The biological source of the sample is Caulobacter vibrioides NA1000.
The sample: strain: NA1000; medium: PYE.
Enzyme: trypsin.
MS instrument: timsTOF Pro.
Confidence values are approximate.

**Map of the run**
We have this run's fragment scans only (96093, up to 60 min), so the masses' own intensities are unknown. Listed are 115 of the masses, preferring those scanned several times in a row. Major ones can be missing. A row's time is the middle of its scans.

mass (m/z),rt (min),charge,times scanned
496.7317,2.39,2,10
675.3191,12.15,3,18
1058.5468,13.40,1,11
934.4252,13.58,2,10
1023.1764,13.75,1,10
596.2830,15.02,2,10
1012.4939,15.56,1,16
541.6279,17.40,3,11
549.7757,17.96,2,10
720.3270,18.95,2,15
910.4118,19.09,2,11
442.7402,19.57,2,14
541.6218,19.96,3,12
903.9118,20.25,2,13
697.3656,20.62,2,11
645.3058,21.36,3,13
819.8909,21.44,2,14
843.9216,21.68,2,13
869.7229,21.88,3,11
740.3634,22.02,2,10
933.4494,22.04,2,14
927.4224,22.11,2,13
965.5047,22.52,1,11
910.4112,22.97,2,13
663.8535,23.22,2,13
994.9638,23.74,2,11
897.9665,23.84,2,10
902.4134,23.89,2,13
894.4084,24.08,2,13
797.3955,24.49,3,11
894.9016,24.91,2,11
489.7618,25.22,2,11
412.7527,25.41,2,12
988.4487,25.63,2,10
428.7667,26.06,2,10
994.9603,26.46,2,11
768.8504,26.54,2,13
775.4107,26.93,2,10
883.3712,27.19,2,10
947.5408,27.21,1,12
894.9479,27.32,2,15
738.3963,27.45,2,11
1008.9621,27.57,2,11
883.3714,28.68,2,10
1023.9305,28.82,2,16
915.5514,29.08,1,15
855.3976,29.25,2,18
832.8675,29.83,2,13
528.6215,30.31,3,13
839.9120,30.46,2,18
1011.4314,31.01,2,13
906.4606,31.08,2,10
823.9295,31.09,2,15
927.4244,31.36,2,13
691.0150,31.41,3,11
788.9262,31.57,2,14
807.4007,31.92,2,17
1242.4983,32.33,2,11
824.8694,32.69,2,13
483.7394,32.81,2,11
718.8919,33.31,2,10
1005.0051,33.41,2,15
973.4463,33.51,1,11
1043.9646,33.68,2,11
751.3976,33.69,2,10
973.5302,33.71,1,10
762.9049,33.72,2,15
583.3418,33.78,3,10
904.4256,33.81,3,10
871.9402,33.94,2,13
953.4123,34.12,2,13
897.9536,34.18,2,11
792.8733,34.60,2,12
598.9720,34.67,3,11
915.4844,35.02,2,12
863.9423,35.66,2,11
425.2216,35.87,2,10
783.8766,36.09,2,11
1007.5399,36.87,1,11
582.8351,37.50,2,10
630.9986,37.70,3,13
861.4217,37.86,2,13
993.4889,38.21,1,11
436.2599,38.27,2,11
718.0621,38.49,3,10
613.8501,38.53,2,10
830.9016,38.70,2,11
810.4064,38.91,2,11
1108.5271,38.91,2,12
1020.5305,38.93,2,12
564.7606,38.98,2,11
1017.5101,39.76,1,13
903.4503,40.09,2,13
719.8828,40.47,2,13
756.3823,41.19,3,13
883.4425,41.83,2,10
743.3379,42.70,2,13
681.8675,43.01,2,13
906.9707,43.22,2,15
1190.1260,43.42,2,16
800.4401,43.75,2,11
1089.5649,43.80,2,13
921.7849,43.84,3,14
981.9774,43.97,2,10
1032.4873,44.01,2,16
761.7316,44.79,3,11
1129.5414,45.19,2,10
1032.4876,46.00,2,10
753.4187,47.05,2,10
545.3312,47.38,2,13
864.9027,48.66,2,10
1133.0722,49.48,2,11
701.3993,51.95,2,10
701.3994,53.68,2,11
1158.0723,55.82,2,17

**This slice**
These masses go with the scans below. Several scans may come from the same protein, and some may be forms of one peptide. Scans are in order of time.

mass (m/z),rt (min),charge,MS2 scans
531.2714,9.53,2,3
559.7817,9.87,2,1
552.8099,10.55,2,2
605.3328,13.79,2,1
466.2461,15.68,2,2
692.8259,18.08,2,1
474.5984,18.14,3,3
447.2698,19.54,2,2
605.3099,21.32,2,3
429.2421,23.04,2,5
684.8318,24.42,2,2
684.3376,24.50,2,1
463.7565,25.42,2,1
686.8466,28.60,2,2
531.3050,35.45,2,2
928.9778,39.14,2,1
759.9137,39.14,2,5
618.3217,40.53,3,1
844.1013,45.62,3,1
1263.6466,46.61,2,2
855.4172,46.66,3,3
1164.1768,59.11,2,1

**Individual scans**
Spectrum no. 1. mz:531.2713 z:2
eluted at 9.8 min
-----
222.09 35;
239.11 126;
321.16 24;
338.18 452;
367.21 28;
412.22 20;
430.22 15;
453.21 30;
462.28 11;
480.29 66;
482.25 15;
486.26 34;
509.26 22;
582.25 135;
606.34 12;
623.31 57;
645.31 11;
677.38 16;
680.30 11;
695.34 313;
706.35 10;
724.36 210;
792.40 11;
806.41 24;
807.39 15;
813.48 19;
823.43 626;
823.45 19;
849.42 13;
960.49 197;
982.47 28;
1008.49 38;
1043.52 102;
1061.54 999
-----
Leading candidate: THKIEDYR
ID confidence: 99%
Fragment ions: 1061.54 p+, 823.43 y6+, 338.18 y2+, 695.34 y5+, 724.36 b6+, 960.49 y7+, 582.25 y4+, 239.11 b2+, 480.29 b4+, 453.21 y3+, 367.21 b3+, 806.41 y6-NH3+, 321.16 y2-NH3+, 412.22 y6++, 462.28 b4-H2O+, 706.35 b6-H2O+

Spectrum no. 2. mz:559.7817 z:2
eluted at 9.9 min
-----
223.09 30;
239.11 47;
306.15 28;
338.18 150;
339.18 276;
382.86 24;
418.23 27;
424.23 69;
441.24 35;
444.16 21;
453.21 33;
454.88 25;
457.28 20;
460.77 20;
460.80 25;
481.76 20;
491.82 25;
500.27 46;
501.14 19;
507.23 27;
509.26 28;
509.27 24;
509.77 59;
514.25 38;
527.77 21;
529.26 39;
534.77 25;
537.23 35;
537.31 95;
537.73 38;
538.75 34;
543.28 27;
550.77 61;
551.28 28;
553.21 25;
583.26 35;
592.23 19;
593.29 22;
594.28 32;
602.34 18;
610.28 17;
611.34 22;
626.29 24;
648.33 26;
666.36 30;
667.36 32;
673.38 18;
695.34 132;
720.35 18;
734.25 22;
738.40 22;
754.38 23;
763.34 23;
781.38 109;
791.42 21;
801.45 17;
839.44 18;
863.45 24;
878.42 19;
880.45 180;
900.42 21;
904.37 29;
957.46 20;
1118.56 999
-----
Relative to scan 1, the neutral mass is about 57.02 Da heavier. Recurring here: that scan's b2+, y2+, y3+ and y5+. Shifted by that mass: scan 1's b3+ to 424.23, b4+ to 537.31, b6+ to 781.38, y6+ to 880.45.
Leading candidate: THK[Carbamidomethyl]IEDYR
ID confidence: 90%
Fragment ions: 1118.56 p+, 880.45 y6+, 338.18 y2+, 695.34 y5+, 781.38 b6+, 537.31 b4+, 424.23 b3+, 550.77 p-H2O++, 239.11 b2+, 453.21 y3+, 666.36 b5+, 509.26 y7++, 648.33 b5-H2O+

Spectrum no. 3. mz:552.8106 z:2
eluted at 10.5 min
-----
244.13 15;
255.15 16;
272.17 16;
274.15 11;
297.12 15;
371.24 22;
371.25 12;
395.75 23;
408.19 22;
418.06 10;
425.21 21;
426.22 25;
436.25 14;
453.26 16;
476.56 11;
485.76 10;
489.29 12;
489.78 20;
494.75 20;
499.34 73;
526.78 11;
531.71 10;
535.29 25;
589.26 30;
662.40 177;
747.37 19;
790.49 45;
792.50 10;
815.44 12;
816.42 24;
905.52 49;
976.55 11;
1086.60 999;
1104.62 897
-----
Leading candidate: QADKYKVPR
ID confidence: 99%
Fragment ions: 1104.62 p+, 662.40 y5+, 499.34 y4+, 905.52 y7+, 790.49 y6+, 589.26 b5-NH3+, 816.42 b7-NH3+, 395.75 y6++, 371.24 y3+, 425.21 b4-H2O+, 453.26 y7++, 272.17 y2+, 255.15 y2-NH3+, 297.12 b3-H2O+, 815.44 b7-H2O+, 976.55 y8+

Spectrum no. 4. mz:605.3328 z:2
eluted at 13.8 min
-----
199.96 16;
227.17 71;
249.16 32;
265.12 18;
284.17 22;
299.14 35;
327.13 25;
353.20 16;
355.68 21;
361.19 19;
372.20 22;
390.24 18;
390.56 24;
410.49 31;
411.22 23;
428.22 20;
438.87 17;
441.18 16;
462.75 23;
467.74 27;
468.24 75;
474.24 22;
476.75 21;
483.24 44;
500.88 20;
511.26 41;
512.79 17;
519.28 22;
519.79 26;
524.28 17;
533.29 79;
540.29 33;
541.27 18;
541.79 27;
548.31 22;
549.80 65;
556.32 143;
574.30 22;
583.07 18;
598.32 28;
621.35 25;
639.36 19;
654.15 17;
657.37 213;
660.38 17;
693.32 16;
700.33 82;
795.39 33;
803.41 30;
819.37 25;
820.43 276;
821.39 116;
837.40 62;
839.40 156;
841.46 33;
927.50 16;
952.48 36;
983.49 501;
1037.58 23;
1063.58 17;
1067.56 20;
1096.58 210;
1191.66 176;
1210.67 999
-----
Leading candidate: ILYYTGKSHK
ID confidence: 99%
Fragment ions: 983.49 y8+, 820.43 y7+, 657.37 y6+, 1096.58 y9+, 556.32 y5+, 227.17 b2+, 483.24 y8-H2O++, 803.41 y7-NH3+, 284.17 y2+, 639.36 y6-H2O+, 390.24 b3+, 541.27 internal-LYYT, 353.20 y3-H2O+

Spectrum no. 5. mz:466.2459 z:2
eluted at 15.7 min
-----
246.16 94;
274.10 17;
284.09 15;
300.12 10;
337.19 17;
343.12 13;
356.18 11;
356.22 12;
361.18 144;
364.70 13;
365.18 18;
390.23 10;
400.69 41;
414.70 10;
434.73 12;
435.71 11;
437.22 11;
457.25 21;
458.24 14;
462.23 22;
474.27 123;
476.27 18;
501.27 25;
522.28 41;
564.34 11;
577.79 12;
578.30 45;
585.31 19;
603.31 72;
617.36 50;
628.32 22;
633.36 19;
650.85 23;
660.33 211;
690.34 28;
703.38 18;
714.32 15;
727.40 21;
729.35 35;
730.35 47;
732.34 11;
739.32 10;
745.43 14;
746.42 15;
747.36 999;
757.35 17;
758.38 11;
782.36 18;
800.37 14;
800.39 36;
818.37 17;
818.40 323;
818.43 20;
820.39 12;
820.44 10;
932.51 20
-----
Leading candidate: LASGEIDAR
ID confidence: 99%
Fragment ions: 747.36 y7+, 818.40 y8+, 660.33 y6+, 361.18 y3+, 474.27 y4+, 246.16 y2+, 603.31 y5+, 800.39 y8-H2O+, 729.35 y7-H2O+, 365.18 y7-H2O++, 274.10 internal-SGE

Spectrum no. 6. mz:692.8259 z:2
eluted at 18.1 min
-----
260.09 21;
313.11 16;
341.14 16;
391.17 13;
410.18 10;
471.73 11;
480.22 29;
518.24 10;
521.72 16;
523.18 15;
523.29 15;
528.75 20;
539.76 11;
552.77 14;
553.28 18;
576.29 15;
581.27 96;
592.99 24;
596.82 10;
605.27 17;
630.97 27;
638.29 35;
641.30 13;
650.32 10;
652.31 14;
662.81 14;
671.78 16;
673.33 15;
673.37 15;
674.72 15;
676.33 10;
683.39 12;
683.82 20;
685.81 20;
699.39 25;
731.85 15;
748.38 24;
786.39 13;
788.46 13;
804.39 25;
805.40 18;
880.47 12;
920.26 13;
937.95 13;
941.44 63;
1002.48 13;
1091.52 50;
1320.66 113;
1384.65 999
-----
Leading candidate: SDGALHGPGIADM[Oxidation]K
ID confidence: 99%
Fragment ions: 1384.65 p+, 581.27 b6+, 941.44 y9+, 1091.52 b12+, 638.29 b7+, 480.22 y4+, 804.39 y8+, 260.09 b3+, 683.82 p-H2O++, 313.11 b4-H2O+, 391.17 y3-H2O+, 786.39 y8-H2O+, 650.32 y6+

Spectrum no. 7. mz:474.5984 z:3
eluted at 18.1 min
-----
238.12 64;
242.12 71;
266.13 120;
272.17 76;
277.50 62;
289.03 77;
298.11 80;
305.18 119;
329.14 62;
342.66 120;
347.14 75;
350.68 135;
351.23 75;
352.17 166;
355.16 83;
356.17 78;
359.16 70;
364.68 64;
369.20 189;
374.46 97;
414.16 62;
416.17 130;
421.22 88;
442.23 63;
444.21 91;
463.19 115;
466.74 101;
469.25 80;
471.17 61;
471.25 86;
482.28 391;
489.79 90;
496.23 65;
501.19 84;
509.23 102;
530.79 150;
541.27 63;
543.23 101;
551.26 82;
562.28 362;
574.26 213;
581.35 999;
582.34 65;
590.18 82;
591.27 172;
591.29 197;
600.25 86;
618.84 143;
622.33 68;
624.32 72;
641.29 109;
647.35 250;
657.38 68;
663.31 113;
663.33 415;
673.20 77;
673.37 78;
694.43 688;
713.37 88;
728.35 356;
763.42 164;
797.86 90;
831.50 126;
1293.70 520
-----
Leading candidate: KGSGNFHIVIHGR
ID confidence: 99%
Fragment ions: 581.35 y5+, 694.43 y6+, 1293.70 y12+, 482.28 y4+, 728.35 b7+, 647.35 y12++, 574.26 b6-NH3+, 591.29 b6+, 369.20 y3+, 352.17 y3-NH3+, 618.84 y11++, 831.50 y7+, 489.79 y8++, 421.22 b8++, 356.17 b7-NH3++, 364.68 b7++

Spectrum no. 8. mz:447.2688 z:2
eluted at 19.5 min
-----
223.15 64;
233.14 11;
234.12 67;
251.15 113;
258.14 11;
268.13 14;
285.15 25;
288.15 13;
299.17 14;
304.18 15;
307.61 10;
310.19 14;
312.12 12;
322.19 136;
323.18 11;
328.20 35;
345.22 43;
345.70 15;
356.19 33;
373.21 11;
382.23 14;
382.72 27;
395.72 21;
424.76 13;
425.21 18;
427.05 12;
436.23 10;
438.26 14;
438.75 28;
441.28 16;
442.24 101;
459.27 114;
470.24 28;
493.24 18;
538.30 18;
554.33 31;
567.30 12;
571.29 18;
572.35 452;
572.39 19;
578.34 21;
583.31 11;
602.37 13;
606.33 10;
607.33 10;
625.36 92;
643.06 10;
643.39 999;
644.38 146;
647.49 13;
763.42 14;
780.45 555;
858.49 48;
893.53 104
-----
Leading candidate: LHALNGLR
ID confidence: 99%
Fragment ions: 643.39 y6+, 780.45 y7+, 572.35 y5+, 322.19 b3+, 459.27 y4+, 251.15 b2+, 893.53 p+, 442.24 y4-NH3+, 223.15 a2+, 345.22 y3+, 328.20 y3-NH3+, 356.19 internal-ALNG, 438.75 p-NH3++, 285.15 internal-LNG, 578.34 a6+, 304.18 b3-H2O+, 299.17 internal-ALN, 438.26 p-H2O++, 763.42 y7-NH3+, 233.14 b2-H2O+, 606.33 b6+

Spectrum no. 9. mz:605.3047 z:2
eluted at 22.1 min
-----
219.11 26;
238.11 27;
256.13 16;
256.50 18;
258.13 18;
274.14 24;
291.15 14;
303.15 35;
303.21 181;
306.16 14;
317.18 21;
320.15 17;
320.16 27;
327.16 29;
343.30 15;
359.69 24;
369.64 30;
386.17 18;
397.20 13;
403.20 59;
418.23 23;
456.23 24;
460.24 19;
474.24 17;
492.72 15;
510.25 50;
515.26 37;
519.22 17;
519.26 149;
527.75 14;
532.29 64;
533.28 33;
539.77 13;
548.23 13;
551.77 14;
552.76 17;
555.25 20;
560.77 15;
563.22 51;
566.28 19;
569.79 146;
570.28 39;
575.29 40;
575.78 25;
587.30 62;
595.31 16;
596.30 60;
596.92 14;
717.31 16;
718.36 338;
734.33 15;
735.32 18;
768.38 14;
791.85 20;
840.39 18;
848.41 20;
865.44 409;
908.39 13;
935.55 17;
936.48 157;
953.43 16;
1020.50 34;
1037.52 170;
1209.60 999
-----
Leading candidate: ATTAFWNDKR
ID confidence: 99%
Fragment ions: 1209.60 p+, 865.44 y6+, 718.36 y5+, 303.21 y2+, 1037.52 y8+, 936.48 y7+, 519.26 y8++, 569.79 y9++, 532.29 y4+, 596.30 p-H2O++, 510.25 y8-H2O++, 515.26 y4-NH3+, 1020.50 y8-NH3+, 327.16 b4-H2O+, 320.16 internal-TAF, 274.14 b3+, 359.69 y5++, 418.23 y3+, 848.41 y6-NH3+, 474.24 b5-H2O+, 256.13 b3-H2O+, 560.77 y9-H2O++

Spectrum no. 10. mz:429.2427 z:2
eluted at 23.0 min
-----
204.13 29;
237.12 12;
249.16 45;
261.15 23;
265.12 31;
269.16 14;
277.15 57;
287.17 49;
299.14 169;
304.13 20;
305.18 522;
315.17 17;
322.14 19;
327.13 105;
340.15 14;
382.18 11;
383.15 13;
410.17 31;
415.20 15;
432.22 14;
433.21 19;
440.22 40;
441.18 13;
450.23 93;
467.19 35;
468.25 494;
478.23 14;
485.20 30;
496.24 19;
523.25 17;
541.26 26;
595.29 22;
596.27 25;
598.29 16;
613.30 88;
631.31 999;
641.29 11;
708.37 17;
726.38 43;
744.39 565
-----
Compared with scan 4, this peptide measures about 352.18 Da lighter. Shifted by that mass: scan 4's y6+ to 305.18 (y3+ here), y7+ to 468.25 (y4+ here), y8+ to 631.31 (y5+ here), y9+ to 744.39 (y6+ here).
Leading candidate: ILYYTGK
ID confidence: 99%
Fragment ions: 631.31 y5+, 744.39 y6+, 305.18 y3+, 468.25 y4+, 299.14 internal-YY-CO, 327.13 internal-YY, 450.23 y4-H2O+, 613.30 y5-H2O+, 277.15 internal-LY, 287.17 y3-H2O+, 249.16 internal-LY-CO, 726.38 y6-H2O+, 440.22 internal-LYY, 265.12 internal-YT, 485.20 internal-YYTG, 204.13 y2+, 541.26 internal-LYYT, 304.13 internal-YTG-H2O, 322.14 internal-YTG, 237.12 internal-YT-CO

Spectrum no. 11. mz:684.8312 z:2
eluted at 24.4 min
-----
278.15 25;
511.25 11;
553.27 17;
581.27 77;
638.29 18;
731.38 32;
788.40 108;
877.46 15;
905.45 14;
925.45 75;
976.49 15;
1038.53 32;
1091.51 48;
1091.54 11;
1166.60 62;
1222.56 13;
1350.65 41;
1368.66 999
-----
Against scan 6, the neutral mass is about 15.99 Da lighter. The peaks in common include scan 6's b6+, b7+ and b12+. Shifted by that mass: scan 6's y8+ to 788.40, y9+ to 925.45.
Leading candidate: SDGALHGPGIADMK
ID confidence: 99%
Fragment ions: 1368.66 p+, 788.40 y8+, 581.27 b6+, 925.45 y9+, 1166.60 y12+, 1091.51 b12+, 1038.53 y10+, 731.38 y7+, 278.15 y2+, 638.29 b7+, 976.49 b11+, 877.46 a10+, 905.45 b10+, 1222.56 b13+

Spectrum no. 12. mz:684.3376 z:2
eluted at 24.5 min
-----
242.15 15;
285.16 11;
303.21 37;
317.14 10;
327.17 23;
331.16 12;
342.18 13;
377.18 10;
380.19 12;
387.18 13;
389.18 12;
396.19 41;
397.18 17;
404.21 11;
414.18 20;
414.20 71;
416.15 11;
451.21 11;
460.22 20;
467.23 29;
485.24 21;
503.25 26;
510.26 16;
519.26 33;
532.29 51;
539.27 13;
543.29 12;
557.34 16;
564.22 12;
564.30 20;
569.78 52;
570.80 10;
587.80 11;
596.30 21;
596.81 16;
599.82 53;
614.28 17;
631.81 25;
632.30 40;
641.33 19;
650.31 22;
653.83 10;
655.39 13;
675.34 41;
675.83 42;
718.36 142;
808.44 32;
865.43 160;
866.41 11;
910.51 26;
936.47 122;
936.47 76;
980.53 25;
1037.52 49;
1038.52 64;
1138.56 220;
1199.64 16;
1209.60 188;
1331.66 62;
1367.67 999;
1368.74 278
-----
Against scan 9, this peptide measures about 158.07 Da heavier. Shared peaks include scan 9's y2+, y4+, y5+, y6+, y7+, y8+, y8++ and y9++.
Leading candidate: SAATTAFWNDKR
ID confidence: 99%
Fragment ions: 1367.67 p+, 1138.56 y9+, 1209.60 y10+, 865.43 y6+, 718.36 y5+, 936.47 y7+, 414.20 b5-H2O+, 569.78 y9++, 532.29 y4+, 1037.52 y8+, 675.83 p-NH3++, 675.34 p-H2O++, 632.30 b7-H2O+, 303.21 y2+, 519.26 y8++, 503.25 b6+, 631.81 y11-H2O++, 650.31 b7+, 485.24 b6-H2O+, 596.30 y10-H2O++, 460.22 y7-NH3++, 510.26 y8-H2O++, 331.16 b4+

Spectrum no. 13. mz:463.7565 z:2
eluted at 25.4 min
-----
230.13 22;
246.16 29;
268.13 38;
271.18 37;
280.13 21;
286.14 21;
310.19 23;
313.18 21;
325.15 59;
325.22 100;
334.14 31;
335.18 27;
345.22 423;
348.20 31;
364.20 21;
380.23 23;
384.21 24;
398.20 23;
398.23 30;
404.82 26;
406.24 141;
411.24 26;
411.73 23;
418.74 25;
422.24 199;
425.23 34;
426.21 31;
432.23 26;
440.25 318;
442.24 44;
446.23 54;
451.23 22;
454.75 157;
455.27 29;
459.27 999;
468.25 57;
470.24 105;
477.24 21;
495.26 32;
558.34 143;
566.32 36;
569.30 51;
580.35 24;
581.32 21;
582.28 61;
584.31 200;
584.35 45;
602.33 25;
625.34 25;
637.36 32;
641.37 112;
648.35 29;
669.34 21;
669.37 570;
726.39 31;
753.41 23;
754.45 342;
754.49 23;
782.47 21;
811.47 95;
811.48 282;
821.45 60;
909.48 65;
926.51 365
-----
Leading candidate: DGLT[Dehydrated]VNVAR
ID confidence: 90%
Fragment ions: 459.27 y4+, 345.22 y3+, 926.51 p+, 754.45 y7+, 440.25 a5+, 811.48 y8+, 454.75 p-H2O++, 558.34 y5+, 406.24 y8++, 641.37 y6+, 582.28 b6+, 468.25 b5+, 442.24 y4-NH3+, 268.13 b3-H2O+, 246.16 y2+, 286.14 b3+

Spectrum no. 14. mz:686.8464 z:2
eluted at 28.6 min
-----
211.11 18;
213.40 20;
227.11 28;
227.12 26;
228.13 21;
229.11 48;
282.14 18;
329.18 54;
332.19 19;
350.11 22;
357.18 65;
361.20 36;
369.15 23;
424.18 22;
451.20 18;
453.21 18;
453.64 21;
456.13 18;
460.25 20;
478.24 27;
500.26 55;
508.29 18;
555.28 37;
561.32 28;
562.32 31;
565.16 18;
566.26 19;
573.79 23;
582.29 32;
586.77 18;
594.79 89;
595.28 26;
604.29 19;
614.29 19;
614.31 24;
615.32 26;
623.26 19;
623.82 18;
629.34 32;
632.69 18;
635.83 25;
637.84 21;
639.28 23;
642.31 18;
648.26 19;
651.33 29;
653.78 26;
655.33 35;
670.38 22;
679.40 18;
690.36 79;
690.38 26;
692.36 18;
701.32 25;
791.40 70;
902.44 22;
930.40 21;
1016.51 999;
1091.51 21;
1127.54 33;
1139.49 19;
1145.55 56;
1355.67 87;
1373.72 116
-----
Leading candidate: AGVEPQTETVWR
ID confidence: 99%
Fragment ions: 1016.51 y8+, 690.36 y5+, 791.40 y6+, 357.18 b4+, 1145.55 y9+, 500.26 y8-NH3++, 329.18 a4+, 361.20 y2+, 1127.54 y9-H2O+, 582.29 b6+, 651.33 y11++, 561.32 y4+, 614.31 y10-NH3++, 902.44 y7-NH3+, 228.13 b3+, 642.31 y11-H2O++

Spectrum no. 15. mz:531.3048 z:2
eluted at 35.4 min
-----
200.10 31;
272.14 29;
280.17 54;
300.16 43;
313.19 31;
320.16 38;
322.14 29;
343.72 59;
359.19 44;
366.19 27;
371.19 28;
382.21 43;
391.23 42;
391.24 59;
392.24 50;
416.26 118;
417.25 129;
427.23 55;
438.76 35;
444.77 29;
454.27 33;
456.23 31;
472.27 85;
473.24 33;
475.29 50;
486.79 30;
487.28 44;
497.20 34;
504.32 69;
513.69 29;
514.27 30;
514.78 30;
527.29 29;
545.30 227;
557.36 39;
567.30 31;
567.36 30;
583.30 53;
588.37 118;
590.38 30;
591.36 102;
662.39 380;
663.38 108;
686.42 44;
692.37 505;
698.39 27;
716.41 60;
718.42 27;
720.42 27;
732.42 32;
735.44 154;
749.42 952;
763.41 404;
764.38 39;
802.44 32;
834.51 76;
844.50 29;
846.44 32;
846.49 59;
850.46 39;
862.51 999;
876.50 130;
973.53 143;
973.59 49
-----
Leading candidate: AQLSASILMK
ID confidence: 99%
Fragment ions: 862.51 y8+, 749.42 y7+, 662.39 y6+, 973.53 y9-NH3+, 591.36 y5+, 504.32 y4+, 391.24 y3+, 359.19 internal-LSAS, 487.28 y9-NH3++, 382.21 b4-H2O+, 200.10 b2+, 313.19 b3+, 486.79 y9-H2O++, 844.50 y8-H2O+
Probable co-eluting peptide: GELAFEGALR (2+, m/z 531.78): 300.16 b3+, 371.19 b4+, 416.26 y4+, 545.30 y5+, 692.37 y6+, 763.41 y7+, 876.50 y8+

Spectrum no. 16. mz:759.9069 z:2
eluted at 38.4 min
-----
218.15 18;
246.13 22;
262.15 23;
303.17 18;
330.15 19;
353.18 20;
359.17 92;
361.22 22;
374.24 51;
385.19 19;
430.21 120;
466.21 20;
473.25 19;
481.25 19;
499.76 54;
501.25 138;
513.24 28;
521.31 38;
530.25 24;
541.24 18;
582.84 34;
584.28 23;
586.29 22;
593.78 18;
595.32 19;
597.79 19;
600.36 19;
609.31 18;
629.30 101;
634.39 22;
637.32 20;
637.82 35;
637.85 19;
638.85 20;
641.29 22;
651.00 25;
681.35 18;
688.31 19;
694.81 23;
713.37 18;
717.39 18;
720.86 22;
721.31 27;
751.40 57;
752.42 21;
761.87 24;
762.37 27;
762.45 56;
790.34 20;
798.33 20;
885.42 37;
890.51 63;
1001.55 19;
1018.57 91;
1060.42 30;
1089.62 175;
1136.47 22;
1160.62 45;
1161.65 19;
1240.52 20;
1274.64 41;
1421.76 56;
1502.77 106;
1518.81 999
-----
Leading candidate: PFNAAQQQLFGAVK
ID confidence: 99%
Fragment ions: 1518.81 p+, 1089.62 y10+, 501.25 b5+, 430.21 b4+, 629.30 b6+, 359.17 b3+, 1018.57 y9+, 890.51 y8+, 751.40 p-NH3++, 762.45 y7+, 1421.76 y13+, 374.24 y4+, 1160.62 y11+, 521.31 y5+, 885.42 b8+, 634.39 y6+, 1001.55 y9-NH3+, 637.85 y12++, 473.25 a5+

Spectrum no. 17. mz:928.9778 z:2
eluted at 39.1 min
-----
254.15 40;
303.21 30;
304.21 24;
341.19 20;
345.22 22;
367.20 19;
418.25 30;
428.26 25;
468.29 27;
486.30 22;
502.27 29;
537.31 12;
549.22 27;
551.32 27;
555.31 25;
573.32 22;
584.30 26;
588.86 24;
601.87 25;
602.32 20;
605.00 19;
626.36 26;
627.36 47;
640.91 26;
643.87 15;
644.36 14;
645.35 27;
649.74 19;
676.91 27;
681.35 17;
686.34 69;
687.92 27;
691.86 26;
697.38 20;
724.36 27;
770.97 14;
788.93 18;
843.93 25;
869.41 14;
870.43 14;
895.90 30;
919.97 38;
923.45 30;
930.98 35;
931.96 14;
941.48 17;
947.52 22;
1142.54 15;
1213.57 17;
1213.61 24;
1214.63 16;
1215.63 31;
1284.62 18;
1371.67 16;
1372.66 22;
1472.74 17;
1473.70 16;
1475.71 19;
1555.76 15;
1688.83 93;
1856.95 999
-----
Leading candidate: GITITSAATTAFW[Trp->Kynurenin]NDKR
ID confidence: 80%
Fragment ions: 1856.95 p+, 686.34 y12++, 254.15 b3-H2O+, 919.97 p-H2O++, 418.25 y3+, 923.45 y7-NH3+, 303.21 y2+, 468.29 b5-H2O+, 555.31 b6-H2O+, 843.93 y15++, 1213.61 y10+, 573.32 b6+, 486.30 b5+, 697.38 b8-H2O+, 1284.62 y11+, 1472.74 y13+, 1371.67 y12+, 1142.54 y9+, 644.36 b7+

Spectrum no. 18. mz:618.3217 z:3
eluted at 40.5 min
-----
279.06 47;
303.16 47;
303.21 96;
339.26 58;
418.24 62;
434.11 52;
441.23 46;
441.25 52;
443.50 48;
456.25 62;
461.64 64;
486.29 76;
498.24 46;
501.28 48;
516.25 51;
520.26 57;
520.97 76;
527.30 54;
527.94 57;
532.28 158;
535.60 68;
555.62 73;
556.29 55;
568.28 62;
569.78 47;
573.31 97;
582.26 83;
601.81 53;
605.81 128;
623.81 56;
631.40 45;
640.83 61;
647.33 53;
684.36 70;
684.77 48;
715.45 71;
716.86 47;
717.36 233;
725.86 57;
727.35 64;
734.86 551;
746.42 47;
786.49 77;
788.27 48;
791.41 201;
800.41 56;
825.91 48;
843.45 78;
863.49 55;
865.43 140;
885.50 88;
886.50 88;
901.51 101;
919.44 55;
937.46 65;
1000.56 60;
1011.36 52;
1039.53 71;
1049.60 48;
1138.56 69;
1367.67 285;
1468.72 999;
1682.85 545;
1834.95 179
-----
Relative to scan 12, the neutral mass is about 485.28 Da heavier. Recurring here: that scan's y2+, y4+, y6+, y9+ and y9++.
Leading candidate: GITITSAATTAFWNDKR
ID confidence: 99%
Fragment ions: 1468.72 y13+, 734.86 y13++, 1682.85 y15+, 1367.67 y12+, 791.41 y14++, 532.28 y4+, 865.43 y6+, 303.21 y2+, 486.29 b5+, 1138.56 y9+, 418.24 y3+, 640.83 y11++, 527.94 y14+++, 725.86 y13-H2O++, 919.44 y7-NH3+, 569.78 y9++

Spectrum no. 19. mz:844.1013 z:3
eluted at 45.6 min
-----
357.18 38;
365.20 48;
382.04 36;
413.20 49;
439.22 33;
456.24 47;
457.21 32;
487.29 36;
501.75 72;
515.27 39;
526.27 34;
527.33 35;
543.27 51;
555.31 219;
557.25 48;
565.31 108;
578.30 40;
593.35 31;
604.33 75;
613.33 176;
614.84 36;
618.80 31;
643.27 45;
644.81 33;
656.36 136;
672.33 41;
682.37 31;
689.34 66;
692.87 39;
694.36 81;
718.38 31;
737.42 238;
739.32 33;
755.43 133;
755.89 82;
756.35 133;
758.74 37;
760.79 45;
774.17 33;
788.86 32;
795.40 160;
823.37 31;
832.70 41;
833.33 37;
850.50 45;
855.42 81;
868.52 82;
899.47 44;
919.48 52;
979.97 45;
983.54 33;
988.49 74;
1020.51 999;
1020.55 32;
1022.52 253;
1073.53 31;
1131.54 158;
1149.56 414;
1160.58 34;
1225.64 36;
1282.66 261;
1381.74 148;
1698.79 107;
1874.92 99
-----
Leading candidate: VLDGAVTVLDGNAGVEPQTETVW[Trp->Kynurenin]R
ID confidence: 85%
Fragment ions: 1020.51 y8+, 1149.56 y9+, 1282.66 b14+, 737.42 b8-H2O+, 555.31 b6+, 795.40 y6+, 1131.54 y9-H2O+, 1381.74 b15+, 656.36 b7+, 755.43 b8+, 565.31 y4+, 1874.92 y17+, 868.52 b9+, 694.36 y5+, 988.49 y18++, 501.75 y8-H2O++, 557.25 internal-PQTET, 365.20 y2+, 456.24 b5+, 979.97 y18-NH3++, 850.50 b9-H2O+, 357.18 internal-LDGA, 1225.64 b13+, 983.54 b10+, 644.81 y11-NH3++, 823.37 y15-NH3++, 1073.53 y20++

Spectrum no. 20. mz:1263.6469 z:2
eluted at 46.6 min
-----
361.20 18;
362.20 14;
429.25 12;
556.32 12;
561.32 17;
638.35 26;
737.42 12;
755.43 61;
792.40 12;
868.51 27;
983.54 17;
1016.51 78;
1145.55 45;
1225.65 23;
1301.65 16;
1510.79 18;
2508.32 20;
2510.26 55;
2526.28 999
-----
Compared with scan 19, the neutral mass is about 4.00 Da lighter. Shared peaks include scan 19's b8+, b9+, b10+ and b13+. Shifted by that mass: that scan's y2+ to 361.20, y4+ to 561.32, y8+ to 1016.51, y9+ to 1145.55.
Leading candidate: VLDGAVTVLDGNAGVEPQTETVWR
ID confidence: 90%
Fragment ions: 2526.28 p+, 1016.51 y8+, 755.43 b8+, 1145.55 y9+, 868.51 b9+, 638.35 b7-H2O+, 1225.65 b13+, 361.20 y2+, 1510.79 b16+, 561.32 y4+, 983.54 b10+, 1301.65 y11+, 737.42 b8-H2O+

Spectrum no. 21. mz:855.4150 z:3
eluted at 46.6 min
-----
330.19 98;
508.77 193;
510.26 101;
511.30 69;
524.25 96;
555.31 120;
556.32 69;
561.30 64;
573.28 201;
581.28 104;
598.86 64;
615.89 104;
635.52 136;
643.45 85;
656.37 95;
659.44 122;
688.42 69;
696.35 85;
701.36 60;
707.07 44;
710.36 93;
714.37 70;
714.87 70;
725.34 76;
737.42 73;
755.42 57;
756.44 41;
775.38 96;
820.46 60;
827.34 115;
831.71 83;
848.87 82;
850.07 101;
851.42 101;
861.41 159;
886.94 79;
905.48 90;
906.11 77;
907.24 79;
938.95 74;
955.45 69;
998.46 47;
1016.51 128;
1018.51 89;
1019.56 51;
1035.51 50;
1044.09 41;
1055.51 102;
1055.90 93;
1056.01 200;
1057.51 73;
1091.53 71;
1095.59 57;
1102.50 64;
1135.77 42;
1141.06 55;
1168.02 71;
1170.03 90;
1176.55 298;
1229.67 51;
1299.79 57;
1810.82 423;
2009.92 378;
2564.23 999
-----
Leading candidate: VLDGAVTVLDGNAGVEPQTETVWR + a calcium ion in place of two protons (+37.947 Da) (site open)
ID confidence: 40%
Fragment ions: 2564.23 p+, 2009.92 y18+, 1176.55 y22++, 573.28 y9++, 508.77 y8++, 1016.51 y8+, 555.31 b6+, 656.37 b7+, 848.87 y15++, 737.42 b8-H2O+, 1168.02 y22-NH3++, 755.42 b8+

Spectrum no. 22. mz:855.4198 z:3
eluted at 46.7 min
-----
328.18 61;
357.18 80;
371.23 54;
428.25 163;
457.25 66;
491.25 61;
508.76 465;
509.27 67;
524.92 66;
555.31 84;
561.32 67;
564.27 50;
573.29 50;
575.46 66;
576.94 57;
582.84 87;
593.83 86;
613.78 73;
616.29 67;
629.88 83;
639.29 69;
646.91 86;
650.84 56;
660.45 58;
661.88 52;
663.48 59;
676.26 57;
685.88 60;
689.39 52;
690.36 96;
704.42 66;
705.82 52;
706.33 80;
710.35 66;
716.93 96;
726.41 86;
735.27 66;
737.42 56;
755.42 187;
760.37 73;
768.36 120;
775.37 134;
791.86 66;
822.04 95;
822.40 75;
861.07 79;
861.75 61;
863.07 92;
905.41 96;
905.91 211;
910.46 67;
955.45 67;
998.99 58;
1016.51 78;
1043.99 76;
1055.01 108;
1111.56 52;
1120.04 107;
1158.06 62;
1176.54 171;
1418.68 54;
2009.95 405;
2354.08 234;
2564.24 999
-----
Leading candidate: VLDGAVTVLDGNAGVEPQTETVWR plus a potassium ion in place of a proton (+37.956 Da), site not determined
ID confidence: 40%
Fragment ions: 2564.24 p+, 508.76 y8++, 2009.95 y18+, 755.42 b8+, 1176.54 y22++, 1055.01 y19++, 690.36 y5+, 905.41 y16++, 555.31 b6+, 357.18 internal-LDGA, 1016.51 y8+, 822.40 y23+++, 561.32 y4+, 737.42 b8-H2O+, 371.23 internal-AVTV, 564.27 y9-H2O++, 573.29 y9++

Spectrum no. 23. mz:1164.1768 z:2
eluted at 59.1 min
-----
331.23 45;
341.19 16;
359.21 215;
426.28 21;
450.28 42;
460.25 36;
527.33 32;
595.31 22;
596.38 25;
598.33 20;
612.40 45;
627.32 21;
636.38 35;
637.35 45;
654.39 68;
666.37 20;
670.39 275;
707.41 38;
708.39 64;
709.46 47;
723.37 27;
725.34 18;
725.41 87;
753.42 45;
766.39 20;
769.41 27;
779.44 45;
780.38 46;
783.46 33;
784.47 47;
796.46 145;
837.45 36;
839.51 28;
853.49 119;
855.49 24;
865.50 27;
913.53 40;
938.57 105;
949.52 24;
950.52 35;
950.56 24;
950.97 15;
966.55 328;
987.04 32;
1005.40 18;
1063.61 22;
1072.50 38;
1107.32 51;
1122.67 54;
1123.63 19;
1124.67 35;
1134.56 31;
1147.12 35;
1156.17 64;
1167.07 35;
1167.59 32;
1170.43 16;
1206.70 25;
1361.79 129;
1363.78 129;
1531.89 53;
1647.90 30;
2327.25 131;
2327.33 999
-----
Leading candidate: QILLDAAAGLPAAPLEIPLTPSR
ID confidence: 99%
Fragment ions: 2327.33 p+, 966.55 b10+, 670.39 y6+, 359.21 y3+, 796.46 b8+, 1361.79 y13+, 853.49 b9+, 938.57 a10+, 725.41 b7+, 654.39 b6+, 708.39 b7-NH3+, 1122.67 y10+, 1531.89 y15+, 637.35 b6-NH3+, 779.44 b8-NH3+, 707.41 b7-H2O+, 460.25 y4+, 636.38 b6-H2O+, 783.46 y7+, 987.04 y20++, 949.52 b10-NH3+, 1063.61 b11+, 341.19 y3-H2O+

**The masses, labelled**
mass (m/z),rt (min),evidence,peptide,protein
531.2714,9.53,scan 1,THKIEDYR,fusA
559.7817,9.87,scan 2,THK[Carbamidomethyl]IEDYR,fusA
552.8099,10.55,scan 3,QADKYKVPR,fusA
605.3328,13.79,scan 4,ILYYTGKSHK,fusA
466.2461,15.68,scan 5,LASGEIDAR,Carboxypeptidase G2 (A0A0H3C8N3)
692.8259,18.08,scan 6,SDGALHGPGIADM[Oxidation]K,Carboxypeptidase G2 (A0A0H3C8N3)
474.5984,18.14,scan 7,KGSGNFHIVIHGR,Carboxypeptidase G2 (A0A0H3C8N3)
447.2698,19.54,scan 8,LHALNGLR,Carboxypeptidase G2 (A0A0H3C8N3)
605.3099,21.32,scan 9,ATTAFWNDKR,fusA
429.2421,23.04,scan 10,ILYYTGK,fusA
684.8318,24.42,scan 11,SDGALHGPGIADMK,Carboxypeptidase G2 (A0A0H3C8N3)
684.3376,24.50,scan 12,SAATTAFWNDKR,fusA
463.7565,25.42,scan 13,DGLT[Dehydrated]VNVAR,Carboxypeptidase G2 (A0A0H3C8N3)
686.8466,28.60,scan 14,AGVEPQTETVWR,fusA
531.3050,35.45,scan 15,AQLSASILMK,Carboxypeptidase G2 (A0A0H3C8N3)
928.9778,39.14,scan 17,GITITSAATTAFW[Trp->Kynurenin]NDKR (uncertain),"fusA, if the peptide is right"
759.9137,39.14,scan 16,PFNAAQQQLFGAVK,Carboxypeptidase G2 (A0A0H3C8N3)
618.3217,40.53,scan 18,GITITSAATTAFWNDKR,fusA
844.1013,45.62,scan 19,VLDGAVTVLDGNAGVEPQTETVW[Trp->Kynurenin]R,fusA
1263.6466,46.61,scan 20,VLDGAVTVLDGNAGVEPQTETVWR,fusA
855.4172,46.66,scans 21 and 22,VLDGAVTVLDGNAGVEPQTETVWR with a potassium ion in place of a proton (+37.956 Da); the site is not settled (only a guess),"fusA, if the peptide is right"
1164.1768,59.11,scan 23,QILLDAAAGLPAAPLEIPLTPSR,Carboxypeptidase G2 (A0A0H3C8N3)

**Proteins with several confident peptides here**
- Scans 1, 2, 3, 4, 9, 10, 12, 14, 18, 19 and 20: 9 peptides of Elongation factor G (fusA, B8H414). These scans cover residues 4-11, 30-39, 60-76 and 98-130 of its 692 residues. Scans 17, 21 and 22 may belong here too.
- Scans 5, 6, 7, 8, 11, 13, 15, 16 and 23: 8 peptides of Carboxypeptidase G2 (CCNA_01677, A0A0H3C8N3). These scans cover residues 46-68, 120-133, 203-215, 240-256, 316-329 and 387-405 of its 414 residues.